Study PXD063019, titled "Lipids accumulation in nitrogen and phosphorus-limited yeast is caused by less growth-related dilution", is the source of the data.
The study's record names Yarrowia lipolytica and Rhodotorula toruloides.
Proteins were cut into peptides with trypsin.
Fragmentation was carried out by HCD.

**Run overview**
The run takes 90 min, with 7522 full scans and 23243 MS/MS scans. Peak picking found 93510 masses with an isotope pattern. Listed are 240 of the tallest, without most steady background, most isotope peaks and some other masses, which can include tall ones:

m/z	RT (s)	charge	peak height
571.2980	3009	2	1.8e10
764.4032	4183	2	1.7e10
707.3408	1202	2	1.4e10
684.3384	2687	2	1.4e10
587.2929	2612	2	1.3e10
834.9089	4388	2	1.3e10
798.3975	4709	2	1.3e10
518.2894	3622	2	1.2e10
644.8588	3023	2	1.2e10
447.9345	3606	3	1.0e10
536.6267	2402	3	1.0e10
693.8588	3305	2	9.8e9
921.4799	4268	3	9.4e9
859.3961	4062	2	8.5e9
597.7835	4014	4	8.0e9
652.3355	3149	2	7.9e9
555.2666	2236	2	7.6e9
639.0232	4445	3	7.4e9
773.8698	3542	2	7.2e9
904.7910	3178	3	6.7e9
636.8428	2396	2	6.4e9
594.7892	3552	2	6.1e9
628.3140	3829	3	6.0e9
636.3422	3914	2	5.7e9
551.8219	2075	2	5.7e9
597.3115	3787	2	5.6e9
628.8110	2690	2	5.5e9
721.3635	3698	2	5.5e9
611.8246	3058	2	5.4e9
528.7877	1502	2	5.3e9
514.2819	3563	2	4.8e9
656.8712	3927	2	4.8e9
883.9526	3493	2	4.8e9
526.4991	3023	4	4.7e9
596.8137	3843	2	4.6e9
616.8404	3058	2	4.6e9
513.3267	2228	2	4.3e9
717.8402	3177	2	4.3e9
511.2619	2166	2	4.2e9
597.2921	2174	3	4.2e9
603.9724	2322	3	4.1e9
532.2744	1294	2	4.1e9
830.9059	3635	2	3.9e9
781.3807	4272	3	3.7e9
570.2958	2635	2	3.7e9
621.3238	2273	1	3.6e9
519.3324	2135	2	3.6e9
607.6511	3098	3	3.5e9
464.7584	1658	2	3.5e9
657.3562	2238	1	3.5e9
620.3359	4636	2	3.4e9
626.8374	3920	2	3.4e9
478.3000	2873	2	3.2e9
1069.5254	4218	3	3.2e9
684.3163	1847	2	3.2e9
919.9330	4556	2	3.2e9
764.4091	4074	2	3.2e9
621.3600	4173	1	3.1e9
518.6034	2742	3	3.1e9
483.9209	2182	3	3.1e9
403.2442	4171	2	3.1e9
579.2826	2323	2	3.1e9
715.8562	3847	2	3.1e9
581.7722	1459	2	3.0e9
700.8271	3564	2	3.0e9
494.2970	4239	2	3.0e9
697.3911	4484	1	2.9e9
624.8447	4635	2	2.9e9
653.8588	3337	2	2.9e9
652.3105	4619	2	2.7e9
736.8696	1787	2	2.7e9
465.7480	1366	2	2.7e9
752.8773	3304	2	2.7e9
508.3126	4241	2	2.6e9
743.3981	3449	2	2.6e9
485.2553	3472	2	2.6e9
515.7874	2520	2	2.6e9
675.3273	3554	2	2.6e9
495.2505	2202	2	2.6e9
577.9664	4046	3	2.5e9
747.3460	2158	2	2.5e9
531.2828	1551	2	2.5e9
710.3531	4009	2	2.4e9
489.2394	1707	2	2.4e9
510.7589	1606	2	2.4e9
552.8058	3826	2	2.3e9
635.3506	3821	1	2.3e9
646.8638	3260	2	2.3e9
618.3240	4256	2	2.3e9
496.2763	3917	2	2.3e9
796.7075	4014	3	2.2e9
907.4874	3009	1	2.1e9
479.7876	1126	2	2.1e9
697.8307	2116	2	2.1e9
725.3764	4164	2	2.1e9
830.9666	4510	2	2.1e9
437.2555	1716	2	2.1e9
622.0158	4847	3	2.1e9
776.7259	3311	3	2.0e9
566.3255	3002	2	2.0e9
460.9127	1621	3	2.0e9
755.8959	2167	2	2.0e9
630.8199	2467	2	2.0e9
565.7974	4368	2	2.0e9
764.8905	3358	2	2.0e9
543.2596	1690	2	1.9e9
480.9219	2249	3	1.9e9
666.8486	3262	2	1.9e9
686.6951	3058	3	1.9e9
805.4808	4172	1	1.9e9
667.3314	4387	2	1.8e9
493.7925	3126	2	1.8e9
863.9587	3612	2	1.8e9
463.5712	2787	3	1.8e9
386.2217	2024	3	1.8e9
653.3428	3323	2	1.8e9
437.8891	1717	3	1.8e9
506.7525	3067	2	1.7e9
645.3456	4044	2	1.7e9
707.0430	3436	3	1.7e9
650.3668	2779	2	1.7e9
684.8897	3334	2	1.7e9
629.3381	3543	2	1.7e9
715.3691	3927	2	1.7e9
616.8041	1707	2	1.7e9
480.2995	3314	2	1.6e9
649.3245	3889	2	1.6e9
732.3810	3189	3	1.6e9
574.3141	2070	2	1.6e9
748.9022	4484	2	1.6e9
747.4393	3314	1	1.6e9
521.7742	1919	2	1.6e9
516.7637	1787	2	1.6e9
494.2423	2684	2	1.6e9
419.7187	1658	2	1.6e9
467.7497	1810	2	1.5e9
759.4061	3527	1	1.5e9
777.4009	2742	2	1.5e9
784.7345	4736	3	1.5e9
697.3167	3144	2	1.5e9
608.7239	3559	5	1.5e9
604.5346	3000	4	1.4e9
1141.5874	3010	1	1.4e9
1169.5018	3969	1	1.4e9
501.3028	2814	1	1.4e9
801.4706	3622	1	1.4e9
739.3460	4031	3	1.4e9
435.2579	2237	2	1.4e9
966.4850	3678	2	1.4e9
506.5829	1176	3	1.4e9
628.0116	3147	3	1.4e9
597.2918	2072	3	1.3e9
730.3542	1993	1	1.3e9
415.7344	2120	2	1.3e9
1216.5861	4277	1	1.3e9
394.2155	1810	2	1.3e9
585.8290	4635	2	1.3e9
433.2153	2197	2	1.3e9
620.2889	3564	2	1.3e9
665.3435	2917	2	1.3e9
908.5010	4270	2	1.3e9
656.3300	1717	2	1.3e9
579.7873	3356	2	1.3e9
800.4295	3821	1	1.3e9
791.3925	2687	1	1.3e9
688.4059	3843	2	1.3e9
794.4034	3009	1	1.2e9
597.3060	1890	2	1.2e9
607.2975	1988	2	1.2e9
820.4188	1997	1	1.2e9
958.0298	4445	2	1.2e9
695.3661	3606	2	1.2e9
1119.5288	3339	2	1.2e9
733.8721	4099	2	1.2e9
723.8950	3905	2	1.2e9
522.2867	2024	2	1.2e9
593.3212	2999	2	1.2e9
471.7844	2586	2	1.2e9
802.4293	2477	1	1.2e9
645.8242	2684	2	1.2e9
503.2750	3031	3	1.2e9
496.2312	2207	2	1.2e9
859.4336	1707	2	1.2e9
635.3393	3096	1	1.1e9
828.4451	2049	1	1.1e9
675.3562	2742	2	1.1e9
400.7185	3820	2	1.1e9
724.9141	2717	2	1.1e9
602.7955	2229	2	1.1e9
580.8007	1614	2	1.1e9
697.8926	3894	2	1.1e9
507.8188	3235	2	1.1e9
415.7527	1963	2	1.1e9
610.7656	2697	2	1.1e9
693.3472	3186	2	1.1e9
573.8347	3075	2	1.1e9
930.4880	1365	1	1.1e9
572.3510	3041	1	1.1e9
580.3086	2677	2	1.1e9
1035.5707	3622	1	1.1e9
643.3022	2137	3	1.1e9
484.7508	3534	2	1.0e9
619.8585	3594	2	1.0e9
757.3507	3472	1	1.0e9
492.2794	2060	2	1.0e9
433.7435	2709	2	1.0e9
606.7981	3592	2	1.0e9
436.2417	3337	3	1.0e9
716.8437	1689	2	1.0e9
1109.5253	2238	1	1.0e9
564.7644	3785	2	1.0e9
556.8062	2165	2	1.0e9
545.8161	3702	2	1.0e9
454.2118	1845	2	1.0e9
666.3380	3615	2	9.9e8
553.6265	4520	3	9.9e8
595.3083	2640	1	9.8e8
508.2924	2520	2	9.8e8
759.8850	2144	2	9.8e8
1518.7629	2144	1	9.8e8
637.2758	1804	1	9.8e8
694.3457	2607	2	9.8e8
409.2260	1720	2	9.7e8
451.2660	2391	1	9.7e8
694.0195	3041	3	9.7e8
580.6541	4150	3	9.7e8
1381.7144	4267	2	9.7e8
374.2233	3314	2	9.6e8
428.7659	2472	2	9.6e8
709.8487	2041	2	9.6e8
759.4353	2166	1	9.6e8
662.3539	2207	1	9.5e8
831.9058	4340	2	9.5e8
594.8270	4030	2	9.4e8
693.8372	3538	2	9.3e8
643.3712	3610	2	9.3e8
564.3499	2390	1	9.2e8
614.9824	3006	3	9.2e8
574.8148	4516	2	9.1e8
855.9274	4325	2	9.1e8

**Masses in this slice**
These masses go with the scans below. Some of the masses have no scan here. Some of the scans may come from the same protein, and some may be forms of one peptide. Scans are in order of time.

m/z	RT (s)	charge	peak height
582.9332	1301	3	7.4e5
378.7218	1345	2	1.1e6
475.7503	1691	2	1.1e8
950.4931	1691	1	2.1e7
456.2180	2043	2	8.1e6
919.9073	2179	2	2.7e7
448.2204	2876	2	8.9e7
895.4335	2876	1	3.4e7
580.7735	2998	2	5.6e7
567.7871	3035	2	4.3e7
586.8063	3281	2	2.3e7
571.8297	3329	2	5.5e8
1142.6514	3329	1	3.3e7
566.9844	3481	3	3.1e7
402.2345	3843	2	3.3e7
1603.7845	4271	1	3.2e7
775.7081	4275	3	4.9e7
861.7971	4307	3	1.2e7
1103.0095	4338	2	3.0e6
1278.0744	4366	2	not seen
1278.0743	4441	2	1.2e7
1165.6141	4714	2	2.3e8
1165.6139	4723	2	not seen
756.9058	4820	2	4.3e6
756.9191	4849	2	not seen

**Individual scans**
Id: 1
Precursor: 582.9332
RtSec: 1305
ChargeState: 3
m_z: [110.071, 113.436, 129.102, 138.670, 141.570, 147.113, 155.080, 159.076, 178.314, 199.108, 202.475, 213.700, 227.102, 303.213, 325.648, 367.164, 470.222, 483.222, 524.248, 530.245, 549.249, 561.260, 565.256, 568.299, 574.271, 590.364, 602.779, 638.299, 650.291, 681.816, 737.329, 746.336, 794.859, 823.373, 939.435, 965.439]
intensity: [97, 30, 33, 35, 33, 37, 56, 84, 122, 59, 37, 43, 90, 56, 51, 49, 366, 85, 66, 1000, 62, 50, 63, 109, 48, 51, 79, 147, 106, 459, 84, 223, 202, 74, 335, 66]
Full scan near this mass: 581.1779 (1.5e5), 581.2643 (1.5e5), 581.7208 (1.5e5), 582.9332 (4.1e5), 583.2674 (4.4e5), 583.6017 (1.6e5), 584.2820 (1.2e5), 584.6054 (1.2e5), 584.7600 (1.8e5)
Matches:
- TGPESAGAHPGPAC[+47.9847]YRK (80%)
From: 5-oxoprolinase (AAT19DRAFT_9537, A0A2T0A2F7), if the peptide is right
Matched peaks:
147.113  y1
303.213  y2
939.435  y8
470.222  y8++
574.271  y10++
602.779  y11++
638.299  y12++
681.816  y13++
746.336  y14++
794.859  y15++
823.373  y16++
549.249  y16+++
159.076  b2
530.245  b12++
129.102  y1-H2O
737.329  y14-H2O++
367.164  b4-H2O
155.080  internal GP
199.108  internal PE-CO
227.102  internal PE
110.071  H immonium

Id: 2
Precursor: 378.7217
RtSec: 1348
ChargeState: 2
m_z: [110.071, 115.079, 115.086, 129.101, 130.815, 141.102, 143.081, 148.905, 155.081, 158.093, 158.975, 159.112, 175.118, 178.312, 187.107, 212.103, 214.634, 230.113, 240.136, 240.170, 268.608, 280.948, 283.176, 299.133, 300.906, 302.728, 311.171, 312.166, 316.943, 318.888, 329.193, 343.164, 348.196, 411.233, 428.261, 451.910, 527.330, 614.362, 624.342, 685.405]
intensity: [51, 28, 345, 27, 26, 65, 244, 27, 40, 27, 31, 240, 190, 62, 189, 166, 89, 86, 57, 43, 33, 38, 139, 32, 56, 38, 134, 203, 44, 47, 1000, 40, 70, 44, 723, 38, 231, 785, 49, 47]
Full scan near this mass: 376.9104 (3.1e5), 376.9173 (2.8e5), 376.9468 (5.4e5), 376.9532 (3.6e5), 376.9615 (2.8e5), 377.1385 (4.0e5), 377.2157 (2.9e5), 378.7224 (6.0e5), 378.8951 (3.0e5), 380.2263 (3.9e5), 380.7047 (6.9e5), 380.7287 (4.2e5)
Matches:
- AASVVPGR (99%)
From: BY PROTMAP: gi|342319617|gb|EGU11564.1| putative Cyclin binding protein [Rhodotorula glutinis ATCC 204091] (FGENESH: predicted gene_6.109, A0A0K3CJJ1)
Matched peaks:
175.118  y1
329.193  y3
428.261  y4
214.634  y4++
527.330  y5
614.362  y6
685.405  y7
143.081  b2
230.113  b3
158.093  y1-NH3
312.166  y3-NH3
411.233  y4-NH3
212.103  b3-H2O
311.171  b4-H2O
115.086  a2
155.081  internal PG
159.112  internal SV-CO
187.107  internal SV

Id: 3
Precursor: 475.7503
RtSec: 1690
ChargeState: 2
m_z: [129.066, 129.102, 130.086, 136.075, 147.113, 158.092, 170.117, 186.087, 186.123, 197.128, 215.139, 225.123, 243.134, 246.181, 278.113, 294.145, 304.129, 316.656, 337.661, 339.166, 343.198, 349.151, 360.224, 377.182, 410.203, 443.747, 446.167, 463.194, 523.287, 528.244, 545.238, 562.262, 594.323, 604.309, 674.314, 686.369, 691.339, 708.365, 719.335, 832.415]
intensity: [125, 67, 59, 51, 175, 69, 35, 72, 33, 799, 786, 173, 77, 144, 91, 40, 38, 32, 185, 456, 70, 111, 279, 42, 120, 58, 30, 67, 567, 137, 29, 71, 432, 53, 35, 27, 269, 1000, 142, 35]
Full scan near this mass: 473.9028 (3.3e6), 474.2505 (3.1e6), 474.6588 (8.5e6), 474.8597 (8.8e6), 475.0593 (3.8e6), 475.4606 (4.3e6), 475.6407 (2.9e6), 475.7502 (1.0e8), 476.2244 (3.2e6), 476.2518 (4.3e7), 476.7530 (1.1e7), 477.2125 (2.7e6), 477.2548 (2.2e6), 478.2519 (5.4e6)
Matches:
- EINAYNVK (99%)
From: 5-oxoprolinase (AAT19DRAFT_9537, A0A2T0A2F7)
Matched peaks:
147.113  y1
246.181  y2
360.224  y3
523.287  y4
594.323  y5
708.365  y6
243.134  b2
129.102  y1-H2O
130.086  y1-NH3
343.198  y3-NH3
691.339  y6-NH3
225.123  b2-H2O
339.166  b3-H2O
410.203  b4-H2O
215.139  a2
158.092  internal NA-CO
186.087  internal NA
278.113  internal YN
349.151  internal NAY
377.182  internal YNV
463.194  internal NAYN
136.075  Y immonium

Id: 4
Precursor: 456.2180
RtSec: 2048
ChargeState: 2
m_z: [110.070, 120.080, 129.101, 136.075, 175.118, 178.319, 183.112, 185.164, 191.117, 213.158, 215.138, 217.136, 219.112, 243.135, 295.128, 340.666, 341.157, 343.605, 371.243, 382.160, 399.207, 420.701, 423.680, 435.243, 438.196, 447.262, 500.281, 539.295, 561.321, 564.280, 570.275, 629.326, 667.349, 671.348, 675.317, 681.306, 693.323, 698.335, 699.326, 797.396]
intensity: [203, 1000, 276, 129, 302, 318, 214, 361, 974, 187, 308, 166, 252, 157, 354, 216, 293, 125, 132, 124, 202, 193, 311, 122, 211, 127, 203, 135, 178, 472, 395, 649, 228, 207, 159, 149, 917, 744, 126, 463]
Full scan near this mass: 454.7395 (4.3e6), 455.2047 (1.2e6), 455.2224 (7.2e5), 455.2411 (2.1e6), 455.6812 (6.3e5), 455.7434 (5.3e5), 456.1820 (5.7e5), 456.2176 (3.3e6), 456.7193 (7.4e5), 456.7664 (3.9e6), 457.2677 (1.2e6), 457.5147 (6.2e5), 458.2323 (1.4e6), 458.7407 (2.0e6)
Matches:
- AFEELM[+15.9949]R (98%)
From: 5-oxoprolinase (AAT19DRAFT_9537, A0A2T0A2F7)
Matched peaks:
175.118  y1
435.243  y3
564.280  y4
693.323  y5
420.701  y6++
219.112  b2
371.243  y3-CH4SO
500.281  y4-CH4SO
629.326  y5-CH4SO
675.317  y5-H2O
191.117  a2
120.080  F immonium

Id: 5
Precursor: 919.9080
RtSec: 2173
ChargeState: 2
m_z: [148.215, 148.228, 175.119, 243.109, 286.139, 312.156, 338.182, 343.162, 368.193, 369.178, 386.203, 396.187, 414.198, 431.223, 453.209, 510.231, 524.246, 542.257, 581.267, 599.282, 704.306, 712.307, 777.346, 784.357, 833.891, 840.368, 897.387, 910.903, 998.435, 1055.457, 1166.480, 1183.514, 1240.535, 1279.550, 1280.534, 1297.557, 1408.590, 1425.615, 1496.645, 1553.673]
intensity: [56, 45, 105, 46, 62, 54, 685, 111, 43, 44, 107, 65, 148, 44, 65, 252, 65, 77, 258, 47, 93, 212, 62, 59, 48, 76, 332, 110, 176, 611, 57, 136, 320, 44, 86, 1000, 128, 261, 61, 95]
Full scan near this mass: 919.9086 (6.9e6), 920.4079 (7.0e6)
Matches:
- N[+0.9840]GLGAQGGQGTGQMAGDYR (98%)
From: non-specific serine/threonine protein kinase (FGENESH: predicted gene_7.315, A0A0K3CEC0)
Matched peaks:
175.119  y1
338.182  y2
453.209  y3
510.231  y4
581.267  y5
712.307  y6
840.368  y7
897.387  y8
998.435  y9
1055.457  y10
1183.514  y11
1240.535  y12
1297.557  y13
1425.615  y14
1496.645  y15
1553.673  y16
777.346  y16++
833.891  y17++
286.139  b3
343.162  b4
414.198  b5
542.257  b6
599.282  b7
784.357  b9
1166.480  y11-NH3
1279.550  y13-H2O
1280.534  y13-NH3
1408.590  y14-NH3
704.306  y14-H2O++
396.187  b5-H2O
524.246  b6-H2O
386.203  a5
910.903  parent-H2O++
243.109  internal QGG

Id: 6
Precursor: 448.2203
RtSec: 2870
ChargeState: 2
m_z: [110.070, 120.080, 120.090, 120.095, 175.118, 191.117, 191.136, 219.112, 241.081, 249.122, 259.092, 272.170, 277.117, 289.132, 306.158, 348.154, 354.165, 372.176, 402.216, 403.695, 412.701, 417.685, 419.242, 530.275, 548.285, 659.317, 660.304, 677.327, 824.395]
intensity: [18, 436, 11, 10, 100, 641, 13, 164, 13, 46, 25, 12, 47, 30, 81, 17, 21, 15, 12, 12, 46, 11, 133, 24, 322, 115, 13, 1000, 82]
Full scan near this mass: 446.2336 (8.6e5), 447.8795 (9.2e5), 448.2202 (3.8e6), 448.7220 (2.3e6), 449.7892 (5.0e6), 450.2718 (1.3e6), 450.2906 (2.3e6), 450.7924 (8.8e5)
Relative to scan 4, the neutral mass is about 16.00 Da lighter. Recurring here: that scan's b2 and y1. Moved by the same mass, divided by the ion's charge: scan 4's y3 to 419.242, y4 to 548.285, y5 to 677.327, y6++ to 412.701.
Matches:
- AFEELMR (99%)
From: 5-oxoprolinase (AAT19DRAFT_9537, A0A2T0A2F7)
Matched peaks:
175.118  y1
306.158  y2
419.242  y3
548.285  y4
677.327  y5
824.395  y6
412.701  y6++
219.112  b2
348.154  b3
289.132  y2-NH3
402.216  y3-NH3
530.275  y4-H2O
659.317  y5-H2O
660.304  y5-NH3
403.695  y6-H2O++
191.117  a2
241.081  internal EE-H2O
249.122  internal FE-CO
259.092  internal EE
277.117  internal FE
354.165  internal EEL-H2O
372.176  internal EEL
120.080  F immonium

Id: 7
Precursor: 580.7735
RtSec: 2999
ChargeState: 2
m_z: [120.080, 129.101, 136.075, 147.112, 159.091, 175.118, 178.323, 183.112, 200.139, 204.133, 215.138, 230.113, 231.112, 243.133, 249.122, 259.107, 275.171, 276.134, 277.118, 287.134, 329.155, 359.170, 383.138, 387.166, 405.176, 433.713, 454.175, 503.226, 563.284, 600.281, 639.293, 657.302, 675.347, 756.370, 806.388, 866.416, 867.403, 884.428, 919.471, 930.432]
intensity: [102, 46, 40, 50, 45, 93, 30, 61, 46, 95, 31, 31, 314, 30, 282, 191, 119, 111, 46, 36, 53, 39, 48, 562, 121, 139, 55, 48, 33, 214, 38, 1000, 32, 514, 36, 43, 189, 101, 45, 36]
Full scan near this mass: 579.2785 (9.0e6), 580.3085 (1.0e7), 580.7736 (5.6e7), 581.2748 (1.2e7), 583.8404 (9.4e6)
Matches:
- EFQVGPC[+125.0477]AGK (99%)
From: Glutamine synthetase (RHTO0S_13e04434g, A0A061BC96)
Matched peaks:
147.112  y1
204.133  y2
275.171  y3
503.226  y4
600.281  y5
657.302  y6
329.155  y6++
756.370  y7
884.428  y8
277.118  b2
405.176  b3
129.101  y1-H2O
867.403  y8-NH3
259.107  b2-H2O
387.166  b3-H2O
249.122  a2
276.134  internal FQ
383.138  internal GPC[+125.0477]
454.175  internal GPC[+125.0477]A
120.080  F immonium

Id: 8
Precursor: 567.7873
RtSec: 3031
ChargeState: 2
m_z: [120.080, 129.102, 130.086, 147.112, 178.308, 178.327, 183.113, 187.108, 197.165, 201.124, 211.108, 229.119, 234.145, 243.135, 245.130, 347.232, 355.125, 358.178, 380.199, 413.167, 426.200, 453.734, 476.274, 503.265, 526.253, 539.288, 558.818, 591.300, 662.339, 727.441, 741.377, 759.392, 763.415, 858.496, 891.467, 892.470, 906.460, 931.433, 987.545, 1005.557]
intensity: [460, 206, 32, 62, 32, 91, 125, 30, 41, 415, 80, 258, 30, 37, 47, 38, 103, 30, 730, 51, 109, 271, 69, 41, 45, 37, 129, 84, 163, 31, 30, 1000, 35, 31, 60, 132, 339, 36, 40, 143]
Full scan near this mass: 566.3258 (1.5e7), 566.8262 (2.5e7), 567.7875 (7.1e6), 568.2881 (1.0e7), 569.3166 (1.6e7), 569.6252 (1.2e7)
Matches:
- EVFPADELSK (99%)
From: BY PROTMAP: gi|472584969|gb|EMS22544.1| transcription initiation factor TFIIE subunit alpha [Rhodosporidium toruloides NP11] gi|647400895|emb|CDR46750.1| RHTO0S13e00958g1_1 [Rhodosporidium toruloides] (FGENESH: predicted gene_16.97, A0A0K3CRT1)
Matched peaks:
147.112  y1
234.145  y2
347.232  y3
476.274  y4
591.300  y5
662.339  y6
759.392  y7
380.199  y7++
906.460  y8
453.734  y8++
503.265  y9++
229.119  b2
129.102  y1-H2O
130.086  y1-NH3
741.377  y7-H2O
211.108  b2-H2O
358.178  b3-H2O
201.124  a2
243.135  internal EL
245.130  internal FP
413.167  internal PADE
526.253  internal PADEL
120.080  F immonium

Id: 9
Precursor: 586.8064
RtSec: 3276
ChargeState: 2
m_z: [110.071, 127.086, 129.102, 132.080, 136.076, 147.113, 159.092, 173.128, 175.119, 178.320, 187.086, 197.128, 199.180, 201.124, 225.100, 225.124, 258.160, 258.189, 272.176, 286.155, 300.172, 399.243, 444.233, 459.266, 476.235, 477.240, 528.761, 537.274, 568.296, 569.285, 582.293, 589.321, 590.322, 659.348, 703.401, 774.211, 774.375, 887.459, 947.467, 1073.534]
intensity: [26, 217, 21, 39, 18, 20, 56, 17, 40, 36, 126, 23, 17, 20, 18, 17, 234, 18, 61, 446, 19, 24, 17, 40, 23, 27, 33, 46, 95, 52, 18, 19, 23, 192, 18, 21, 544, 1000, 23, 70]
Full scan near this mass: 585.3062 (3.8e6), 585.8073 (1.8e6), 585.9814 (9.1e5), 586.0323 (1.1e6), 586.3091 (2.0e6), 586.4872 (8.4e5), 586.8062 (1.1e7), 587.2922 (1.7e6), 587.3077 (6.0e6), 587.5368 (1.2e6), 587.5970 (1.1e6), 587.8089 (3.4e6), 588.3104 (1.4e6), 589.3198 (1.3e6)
Matches:
- VWIDAENGLR (99%)
From: Glutamine synthetase (RHTO0S_13e04434g, A0A061BC96)
Matched peaks:
175.119  y1
459.266  y4
659.348  y6
774.375  y7
887.459  y8
444.233  y8++
1073.534  y9
537.274  y9++
286.155  b2
399.243  b3
528.761  y9-NH3++
258.160  a2
272.176  internal WI-CO
300.172  internal WI
159.092  W immonium

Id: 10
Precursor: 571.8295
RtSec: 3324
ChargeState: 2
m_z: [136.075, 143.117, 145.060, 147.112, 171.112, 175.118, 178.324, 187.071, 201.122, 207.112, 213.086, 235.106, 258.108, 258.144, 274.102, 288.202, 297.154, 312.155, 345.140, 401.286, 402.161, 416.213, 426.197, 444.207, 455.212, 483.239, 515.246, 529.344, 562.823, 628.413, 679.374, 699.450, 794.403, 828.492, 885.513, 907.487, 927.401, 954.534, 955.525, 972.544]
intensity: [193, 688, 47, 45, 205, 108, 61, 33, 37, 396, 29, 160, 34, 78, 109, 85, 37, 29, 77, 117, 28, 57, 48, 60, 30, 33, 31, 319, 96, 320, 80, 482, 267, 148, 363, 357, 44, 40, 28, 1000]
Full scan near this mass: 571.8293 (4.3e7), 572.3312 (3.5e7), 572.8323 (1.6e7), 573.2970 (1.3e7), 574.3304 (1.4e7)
Matches:
- GISGEAVQILR (99%)
From: 5-oxoprolinase (AAT19DRAFT_9537, A0A2T0A2F7)
Matched peaks:
175.118  y1
288.202  y2
401.286  y3
529.344  y4
628.413  y5
699.450  y6
828.492  y7
885.513  y8
972.544  y9
171.112  b2
258.144  b3
444.207  b5
515.246  b6
954.534  y9-H2O
955.525  y9-NH3
297.154  b4-H2O
426.197  b5-H2O
143.117  a2
416.213  a5
562.823  parent-H2O++
145.060  internal SG
187.071  internal GE
201.122  internal IS
258.108  internal GEA
274.102  internal SGE
345.140  internal SGEA

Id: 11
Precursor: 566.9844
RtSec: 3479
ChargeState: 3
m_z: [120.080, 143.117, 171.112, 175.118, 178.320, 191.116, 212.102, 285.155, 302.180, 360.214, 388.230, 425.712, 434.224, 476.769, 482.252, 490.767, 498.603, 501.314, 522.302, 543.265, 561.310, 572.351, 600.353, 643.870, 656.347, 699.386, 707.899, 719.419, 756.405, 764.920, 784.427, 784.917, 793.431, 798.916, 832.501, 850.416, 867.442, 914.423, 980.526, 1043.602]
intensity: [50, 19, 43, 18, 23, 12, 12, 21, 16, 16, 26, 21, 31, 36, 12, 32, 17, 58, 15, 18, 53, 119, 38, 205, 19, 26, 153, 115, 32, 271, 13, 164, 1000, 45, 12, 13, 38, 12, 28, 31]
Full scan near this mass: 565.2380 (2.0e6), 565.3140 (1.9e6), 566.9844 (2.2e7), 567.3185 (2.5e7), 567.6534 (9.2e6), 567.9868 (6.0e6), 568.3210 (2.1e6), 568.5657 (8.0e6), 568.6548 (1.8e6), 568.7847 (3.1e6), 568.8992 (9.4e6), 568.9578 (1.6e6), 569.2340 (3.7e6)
Matches:
- IGNQSRPNIFALNVR (99%)
From: 5-oxoprolinase (AAT19DRAFT_9537, A0A2T0A2F7)
Matched peaks:
175.118  y1
388.230  y3
501.314  y4
572.351  y5
719.419  y6
360.214  y6++
832.501  y7
1043.602  y9
522.302  y9++
600.353  y10++
643.870  y11++
707.899  y12++
764.920  y13++
793.431  y14++
171.112  b2
285.155  b3
656.347  b6
867.442  b8
434.224  b8++
980.526  b9
490.767  b9++
699.386  y12-NH3++
756.405  y13-NH3++
784.427  y14-H2O++
784.917  y14-NH3++
850.416  b8-NH3
425.712  b8-NH3++
482.252  b9-NH3++
143.117  a2
561.310  parent-NH3+++
212.102  internal PN
120.080  F immonium

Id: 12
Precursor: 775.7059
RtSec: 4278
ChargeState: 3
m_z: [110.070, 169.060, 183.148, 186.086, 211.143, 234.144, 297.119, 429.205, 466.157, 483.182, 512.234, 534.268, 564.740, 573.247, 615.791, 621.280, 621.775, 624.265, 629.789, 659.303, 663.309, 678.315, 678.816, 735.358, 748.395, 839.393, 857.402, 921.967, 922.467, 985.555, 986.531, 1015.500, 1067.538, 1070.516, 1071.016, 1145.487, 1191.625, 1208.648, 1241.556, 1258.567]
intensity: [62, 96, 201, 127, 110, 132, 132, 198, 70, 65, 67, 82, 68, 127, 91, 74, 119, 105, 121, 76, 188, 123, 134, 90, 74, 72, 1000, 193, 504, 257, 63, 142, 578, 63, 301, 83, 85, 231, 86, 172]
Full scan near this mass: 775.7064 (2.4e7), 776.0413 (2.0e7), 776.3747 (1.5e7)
Matches: no confident match

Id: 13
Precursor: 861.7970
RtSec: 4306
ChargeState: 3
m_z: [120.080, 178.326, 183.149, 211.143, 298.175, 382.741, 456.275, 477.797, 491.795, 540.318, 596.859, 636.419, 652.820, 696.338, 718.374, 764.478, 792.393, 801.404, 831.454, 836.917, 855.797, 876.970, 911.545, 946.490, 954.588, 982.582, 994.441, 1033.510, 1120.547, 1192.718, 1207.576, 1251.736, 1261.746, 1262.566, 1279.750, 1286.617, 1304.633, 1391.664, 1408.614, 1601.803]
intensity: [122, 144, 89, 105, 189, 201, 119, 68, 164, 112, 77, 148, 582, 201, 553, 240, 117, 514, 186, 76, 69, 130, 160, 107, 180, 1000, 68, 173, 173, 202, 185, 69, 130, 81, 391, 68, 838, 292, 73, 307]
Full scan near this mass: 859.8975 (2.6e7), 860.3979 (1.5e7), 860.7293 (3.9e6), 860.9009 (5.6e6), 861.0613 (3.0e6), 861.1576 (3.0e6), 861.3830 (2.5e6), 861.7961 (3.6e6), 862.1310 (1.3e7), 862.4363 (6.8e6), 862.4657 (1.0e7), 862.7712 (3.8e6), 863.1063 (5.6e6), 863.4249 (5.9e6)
Matches:
- PRVALVQFAPLSPSSSDLPTSASQK (99%)
From: CN hydrolase domain-containing protein (FGENESH: predicted gene_6.313, A0A0K3CG80)
Matched peaks:
718.374  y7
831.454  y8
946.490  y9
1033.510  y10
1120.547  y11
1207.576  y12
1304.633  y13
652.820  y13++
1391.664  y14
696.338  y14++
1601.803  y16
801.404  y16++
836.917  y17++
636.419  b6
764.478  b7
382.741  b7++
911.545  b8
456.275  b8++
982.582  b9
491.795  b9++
540.318  b10++
1192.718  b11
596.859  b11++
1279.750  b12
876.970  b17++
1286.617  y13-H2O
792.393  y16-H2O++
1261.746  b12-H2O
954.588  a9
855.797  parent-H2O+++
183.149  internal PL-CO
211.143  internal PL
298.175  internal PLS
120.080  F immonium

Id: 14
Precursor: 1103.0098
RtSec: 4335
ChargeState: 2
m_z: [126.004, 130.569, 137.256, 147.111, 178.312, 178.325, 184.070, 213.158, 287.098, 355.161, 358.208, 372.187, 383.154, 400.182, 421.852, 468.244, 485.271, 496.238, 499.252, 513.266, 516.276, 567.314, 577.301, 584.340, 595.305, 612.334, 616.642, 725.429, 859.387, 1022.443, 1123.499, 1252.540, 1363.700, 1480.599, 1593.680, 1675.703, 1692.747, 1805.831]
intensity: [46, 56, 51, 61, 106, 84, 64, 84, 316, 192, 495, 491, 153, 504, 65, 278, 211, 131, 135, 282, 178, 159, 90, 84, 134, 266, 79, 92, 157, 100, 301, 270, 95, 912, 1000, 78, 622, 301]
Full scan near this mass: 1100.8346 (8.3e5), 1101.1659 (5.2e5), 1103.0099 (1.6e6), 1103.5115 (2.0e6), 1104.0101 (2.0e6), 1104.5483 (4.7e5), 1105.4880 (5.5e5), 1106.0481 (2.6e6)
Matches:
- GDNIIVIC[+125.0477]ETYNNDGTPNK (99%)
From: Glutamine synthetase (RHTO0S_13e04434g, A0A061BC96)
Matched peaks:
147.111  y1
358.208  y3
516.276  y5
859.387  y8
1022.443  y9
1123.499  y10
1252.540  y11
1480.599  y12
1593.680  y13
1692.747  y14
1805.831  y15
287.098  b3
400.182  b4
513.266  b5
612.334  b6
499.252  y5-NH3
383.154  b4-NH3
496.238  b5-NH3
595.305  b6-NH3
372.187  a4
485.271  a5
584.340  a6
213.158  internal IV

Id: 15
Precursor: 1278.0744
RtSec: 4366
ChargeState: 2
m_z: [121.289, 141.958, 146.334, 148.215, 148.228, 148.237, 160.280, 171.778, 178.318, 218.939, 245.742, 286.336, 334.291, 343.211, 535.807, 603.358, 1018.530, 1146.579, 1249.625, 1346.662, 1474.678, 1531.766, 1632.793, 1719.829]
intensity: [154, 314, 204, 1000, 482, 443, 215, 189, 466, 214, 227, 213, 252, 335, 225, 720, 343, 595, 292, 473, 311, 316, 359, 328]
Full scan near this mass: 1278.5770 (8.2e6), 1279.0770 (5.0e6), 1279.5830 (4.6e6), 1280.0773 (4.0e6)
Matches:
- EWNFDGSSTGQAEGANSDVFLRPA (90%)
From: Glutamine synthetase (RHTO0S_13e04434g, A0A061BC96)
Matched peaks:
343.211  y3
603.358  y5
1018.530  y9
1146.579  y11
1346.662  y13
1531.766  y15
1632.793  y16
1719.829  y17

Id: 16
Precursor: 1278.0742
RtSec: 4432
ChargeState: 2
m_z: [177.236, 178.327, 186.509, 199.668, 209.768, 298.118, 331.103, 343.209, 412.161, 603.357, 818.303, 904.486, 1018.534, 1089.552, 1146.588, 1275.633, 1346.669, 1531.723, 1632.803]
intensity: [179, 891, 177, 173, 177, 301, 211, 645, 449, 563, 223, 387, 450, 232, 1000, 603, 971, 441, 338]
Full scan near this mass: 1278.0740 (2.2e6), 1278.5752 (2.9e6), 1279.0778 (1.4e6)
The same precursor as scan 15. Recurring here: scan 15's y3, y5, y9, y11, y13 and y16.
Matches:
- EWNFDGSSTGQAEGANSDVFLRPA (90%)
From: Glutamine synthetase (RHTO0S_13e04434g, A0A061BC96)
Matched peaks:
343.209  y3
603.357  y5
904.486  y8
1018.534  y9
1089.552  y10
1146.588  y11
1275.633  y12
1346.669  y13
1531.723  y15
1632.803  y16
298.118  b2-H2O
412.161  b3-H2O
818.303  b7-H2O

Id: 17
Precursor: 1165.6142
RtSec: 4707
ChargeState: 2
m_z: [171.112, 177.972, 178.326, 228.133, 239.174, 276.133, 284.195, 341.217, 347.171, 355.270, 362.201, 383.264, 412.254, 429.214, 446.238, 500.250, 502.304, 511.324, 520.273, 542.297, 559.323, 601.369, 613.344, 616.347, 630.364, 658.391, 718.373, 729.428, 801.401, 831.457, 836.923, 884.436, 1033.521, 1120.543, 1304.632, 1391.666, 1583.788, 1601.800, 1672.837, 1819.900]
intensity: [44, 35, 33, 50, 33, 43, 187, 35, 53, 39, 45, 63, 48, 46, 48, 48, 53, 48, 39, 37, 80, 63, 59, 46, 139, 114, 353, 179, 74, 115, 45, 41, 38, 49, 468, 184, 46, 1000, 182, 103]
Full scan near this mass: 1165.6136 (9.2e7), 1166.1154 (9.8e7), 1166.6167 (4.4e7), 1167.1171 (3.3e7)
Against scan 13, the neutral mass is about 253.16 Da lighter. Recurring here: that scan's y8, y10, y11, y13, y14, y16, y16++ and y17++. Moved by the same mass: scan 13's b6 to 383.264 (b4 here), b7 to 511.324 (b5 here), b8 to 658.391 (b6 here), b9 to 729.428 (b7 here).
Matches:
- VALVQFAPLSPSSSDLPTSASQK (99%)
From: CN hydrolase domain-containing protein (FGENESH: predicted gene_6.313, A0A0K3CG80)
Matched peaks:
362.201  y3
520.273  y5
718.373  y7
831.457  y8
1033.521  y10
1120.543  y11
1304.632  y13
1391.666  y14
1601.800  y16
801.401  y16++
1672.837  y17
836.923  y17++
1819.900  y18
171.112  b2
284.195  b3
383.264  b4
511.324  b5
658.391  b6
729.428  b7
1583.788  y16-H2O
355.270  a4
228.133  internal VQ
276.133  internal QF
341.217  internal LVQ
347.171  internal QFA
412.254  internal ALVQ
446.238  internal VQFA

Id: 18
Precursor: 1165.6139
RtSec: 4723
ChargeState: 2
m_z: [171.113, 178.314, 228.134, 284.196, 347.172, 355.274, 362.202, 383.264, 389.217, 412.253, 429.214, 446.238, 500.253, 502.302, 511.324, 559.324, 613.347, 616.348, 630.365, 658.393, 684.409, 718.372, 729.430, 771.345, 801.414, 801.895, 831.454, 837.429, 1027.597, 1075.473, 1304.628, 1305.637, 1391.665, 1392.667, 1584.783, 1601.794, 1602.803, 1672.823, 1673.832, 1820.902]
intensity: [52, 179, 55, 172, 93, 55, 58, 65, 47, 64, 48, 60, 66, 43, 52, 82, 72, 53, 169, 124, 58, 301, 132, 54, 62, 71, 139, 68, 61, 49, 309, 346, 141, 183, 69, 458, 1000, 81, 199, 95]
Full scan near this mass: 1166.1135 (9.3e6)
The same precursor as scan 17 and at about the same time. The peaks in common include scan 17's b7, y3, y7, y8, y13, y14, y16 and y17.
Matches:
- VALVQFAPLSPSSSDLPTSASQK (99%)
From: CN hydrolase domain-containing protein (FGENESH: predicted gene_6.313, A0A0K3CG80)
Matched peaks:
362.202  y3
718.372  y7
831.454  y8
1304.628  y13
1391.665  y14
1601.794  y16
1672.823  y17
171.113  b2
284.196  b3
383.264  b4
511.324  b5
658.393  b6
729.430  b7
1584.783  y16-NH3
228.134  internal VQ
347.172  internal QFA
412.253  internal ALVQ
446.238  internal VQFA
1305.637  y13 13C
1392.667  y14 13C

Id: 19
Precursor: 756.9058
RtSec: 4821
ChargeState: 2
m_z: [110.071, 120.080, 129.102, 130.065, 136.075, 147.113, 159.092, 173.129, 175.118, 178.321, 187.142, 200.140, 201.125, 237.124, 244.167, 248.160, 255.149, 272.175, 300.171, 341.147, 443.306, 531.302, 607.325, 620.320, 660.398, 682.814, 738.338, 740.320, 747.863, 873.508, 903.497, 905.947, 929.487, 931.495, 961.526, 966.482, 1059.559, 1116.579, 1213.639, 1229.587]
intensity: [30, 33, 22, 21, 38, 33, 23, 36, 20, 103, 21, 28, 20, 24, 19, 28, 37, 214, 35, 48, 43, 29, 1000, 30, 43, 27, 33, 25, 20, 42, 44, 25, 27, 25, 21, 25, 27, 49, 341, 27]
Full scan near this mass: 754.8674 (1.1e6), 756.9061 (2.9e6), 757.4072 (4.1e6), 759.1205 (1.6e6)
Matches:
- WIPGADNVADILTK (99%)
From: FGENESH: predicted gene_4.215 protein (FGENESH: predicted gene_4.215, A0A0K3CCD9)
Matched peaks:
147.113  y1
248.160  y2
660.398  y6
873.508  y8
1059.559  y10
1116.579  y11
1213.639  y12
607.325  y12++
300.171  b2
129.102  y1-H2O
272.175  a2
341.147  internal PGAD
159.092  W immonium

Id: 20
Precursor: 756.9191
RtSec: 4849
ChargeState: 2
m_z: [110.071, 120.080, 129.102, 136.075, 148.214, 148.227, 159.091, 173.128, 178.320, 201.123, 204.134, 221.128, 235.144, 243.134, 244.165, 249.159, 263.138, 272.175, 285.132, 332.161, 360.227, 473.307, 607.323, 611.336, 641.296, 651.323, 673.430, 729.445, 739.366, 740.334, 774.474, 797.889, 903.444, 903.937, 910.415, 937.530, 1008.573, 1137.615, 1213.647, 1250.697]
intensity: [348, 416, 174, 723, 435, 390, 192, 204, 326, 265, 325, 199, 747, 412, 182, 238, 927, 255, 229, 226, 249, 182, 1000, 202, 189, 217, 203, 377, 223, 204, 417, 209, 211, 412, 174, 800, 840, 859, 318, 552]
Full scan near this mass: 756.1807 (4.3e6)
Matches:
- VYLEAYTSILGVGK (99%)
From: diphthine methyl ester synthase (AAT19DRAFT_16505, A0A2T0A3K4)
Matched peaks:
204.134  y2
360.227  y4
473.307  y5
673.430  y7
774.474  y8
937.530  y9
1008.573  y10
1137.615  y11
1250.697  y12
263.138  b2
739.366  b6
129.102  y1-H2O
235.144  a2
173.128  internal SI-CO
201.123  internal SI
243.134  internal LE
136.075  Y immonium

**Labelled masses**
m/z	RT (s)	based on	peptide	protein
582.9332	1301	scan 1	TGPESAGAHPGPAC[+47.9847]YRK (uncertain)	5-oxoprolinase (A0A2T0A2F7), if the peptide is right
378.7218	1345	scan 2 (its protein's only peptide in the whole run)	AASVVPGR	BY PROTMAP: gi|342319617|gb|EGU11564.1| putative Cyclin binding protein [Rhodotorula glutinis ATCC 204091] (A0A0K3CJJ1) (rests on one peptide)
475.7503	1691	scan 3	EINAYNVK	5-oxoprolinase (A0A2T0A2F7)
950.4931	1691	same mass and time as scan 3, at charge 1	EINAYNVK	5-oxoprolinase (A0A2T0A2F7)
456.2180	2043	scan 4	AFEELM[+15.9949]R	5-oxoprolinase (A0A2T0A2F7)
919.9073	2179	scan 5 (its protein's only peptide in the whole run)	N[+0.9840]GLGAQGGQGTGQMAGDYR	non-specific serine/threonine protein kinase (A0A0K3CEC0) (rests on one peptide)
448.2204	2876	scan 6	AFEELMR	5-oxoprolinase (A0A2T0A2F7)
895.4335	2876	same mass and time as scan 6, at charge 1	AFEELMR	5-oxoprolinase (A0A2T0A2F7)
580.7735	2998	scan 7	EFQVGPC[+125.0477]AGK	Glutamine synthetase (A0A061BC96)
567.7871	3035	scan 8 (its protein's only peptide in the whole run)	EVFPADELSK	BY PROTMAP: gi|472584969|gb|EMS22544.1| transcription initiation factor TFIIE subunit alpha [Rhodosporidium toruloides NP11] gi|647400895|emb|CDR46750.1| RHTO0S13e00958g1_1 [Rhodosporidium toruloides] (A0A0K3CRT1) (rests on one peptide)
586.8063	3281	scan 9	VWIDAENGLR	Glutamine synthetase (A0A061BC96)
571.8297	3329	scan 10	GISGEAVQILR	5-oxoprolinase (A0A2T0A2F7)
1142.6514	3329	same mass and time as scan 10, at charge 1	GISGEAVQILR	5-oxoprolinase (A0A2T0A2F7)
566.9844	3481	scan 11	IGNQSRPNIFALNVR	5-oxoprolinase (A0A2T0A2F7)
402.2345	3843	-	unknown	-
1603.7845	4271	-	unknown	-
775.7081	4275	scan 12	unknown	-
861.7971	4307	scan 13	PRVALVQFAPLSPSSSDLPTSASQK	CN hydrolase domain-containing protein (A0A0K3CG80)
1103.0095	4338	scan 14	GDNIIVIC[+125.0477]ETYNNDGTPNK	Glutamine synthetase (A0A061BC96)
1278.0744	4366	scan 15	EWNFDGSSTGQAEGANSDVFLRPA	Glutamine synthetase (A0A061BC96)
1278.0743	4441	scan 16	EWNFDGSSTGQAEGANSDVFLRPA	Glutamine synthetase (A0A061BC96)
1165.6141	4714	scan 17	VALVQFAPLSPSSSDLPTSASQK	CN hydrolase domain-containing protein (A0A0K3CG80)
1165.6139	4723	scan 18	VALVQFAPLSPSSSDLPTSASQK	CN hydrolase domain-containing protein (A0A0K3CG80)
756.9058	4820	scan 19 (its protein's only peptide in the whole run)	WIPGADNVADILTK	FGENESH: predicted gene_4.215 protein (A0A0K3CCD9) (rests on one peptide)
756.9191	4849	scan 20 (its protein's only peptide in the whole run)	VYLEAYTSILGVGK	diphthine methyl ester synthase (A0A2T0A3K4) (rests on one peptide)

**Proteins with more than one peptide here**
- Scans 3, 4, 6, 10 and 11: 4 peptides of 5-oxoprolinase (AAT19DRAFT_9537, A0A2T0A2F7). These scans cover residues 121-135, 186-196 and 463-477 of its 761 residues. Scan 1 may belong here too.
- Scans 7, 9, 14, 15 and 16: 4 peptides of Glutamine synthetase (RHTO0S_13e04434g, A0A061BC96). These scans cover residues 33-42, 60-83, 93-111 and 204-213 of its 360 residues.
- Scans 13, 17 and 18: 2 peptides of CN hydrolase domain-containing protein (FGENESH: predicted gene_6.313, A0A0K3CG80). These scans cover residues 2-26 of its 380 residues.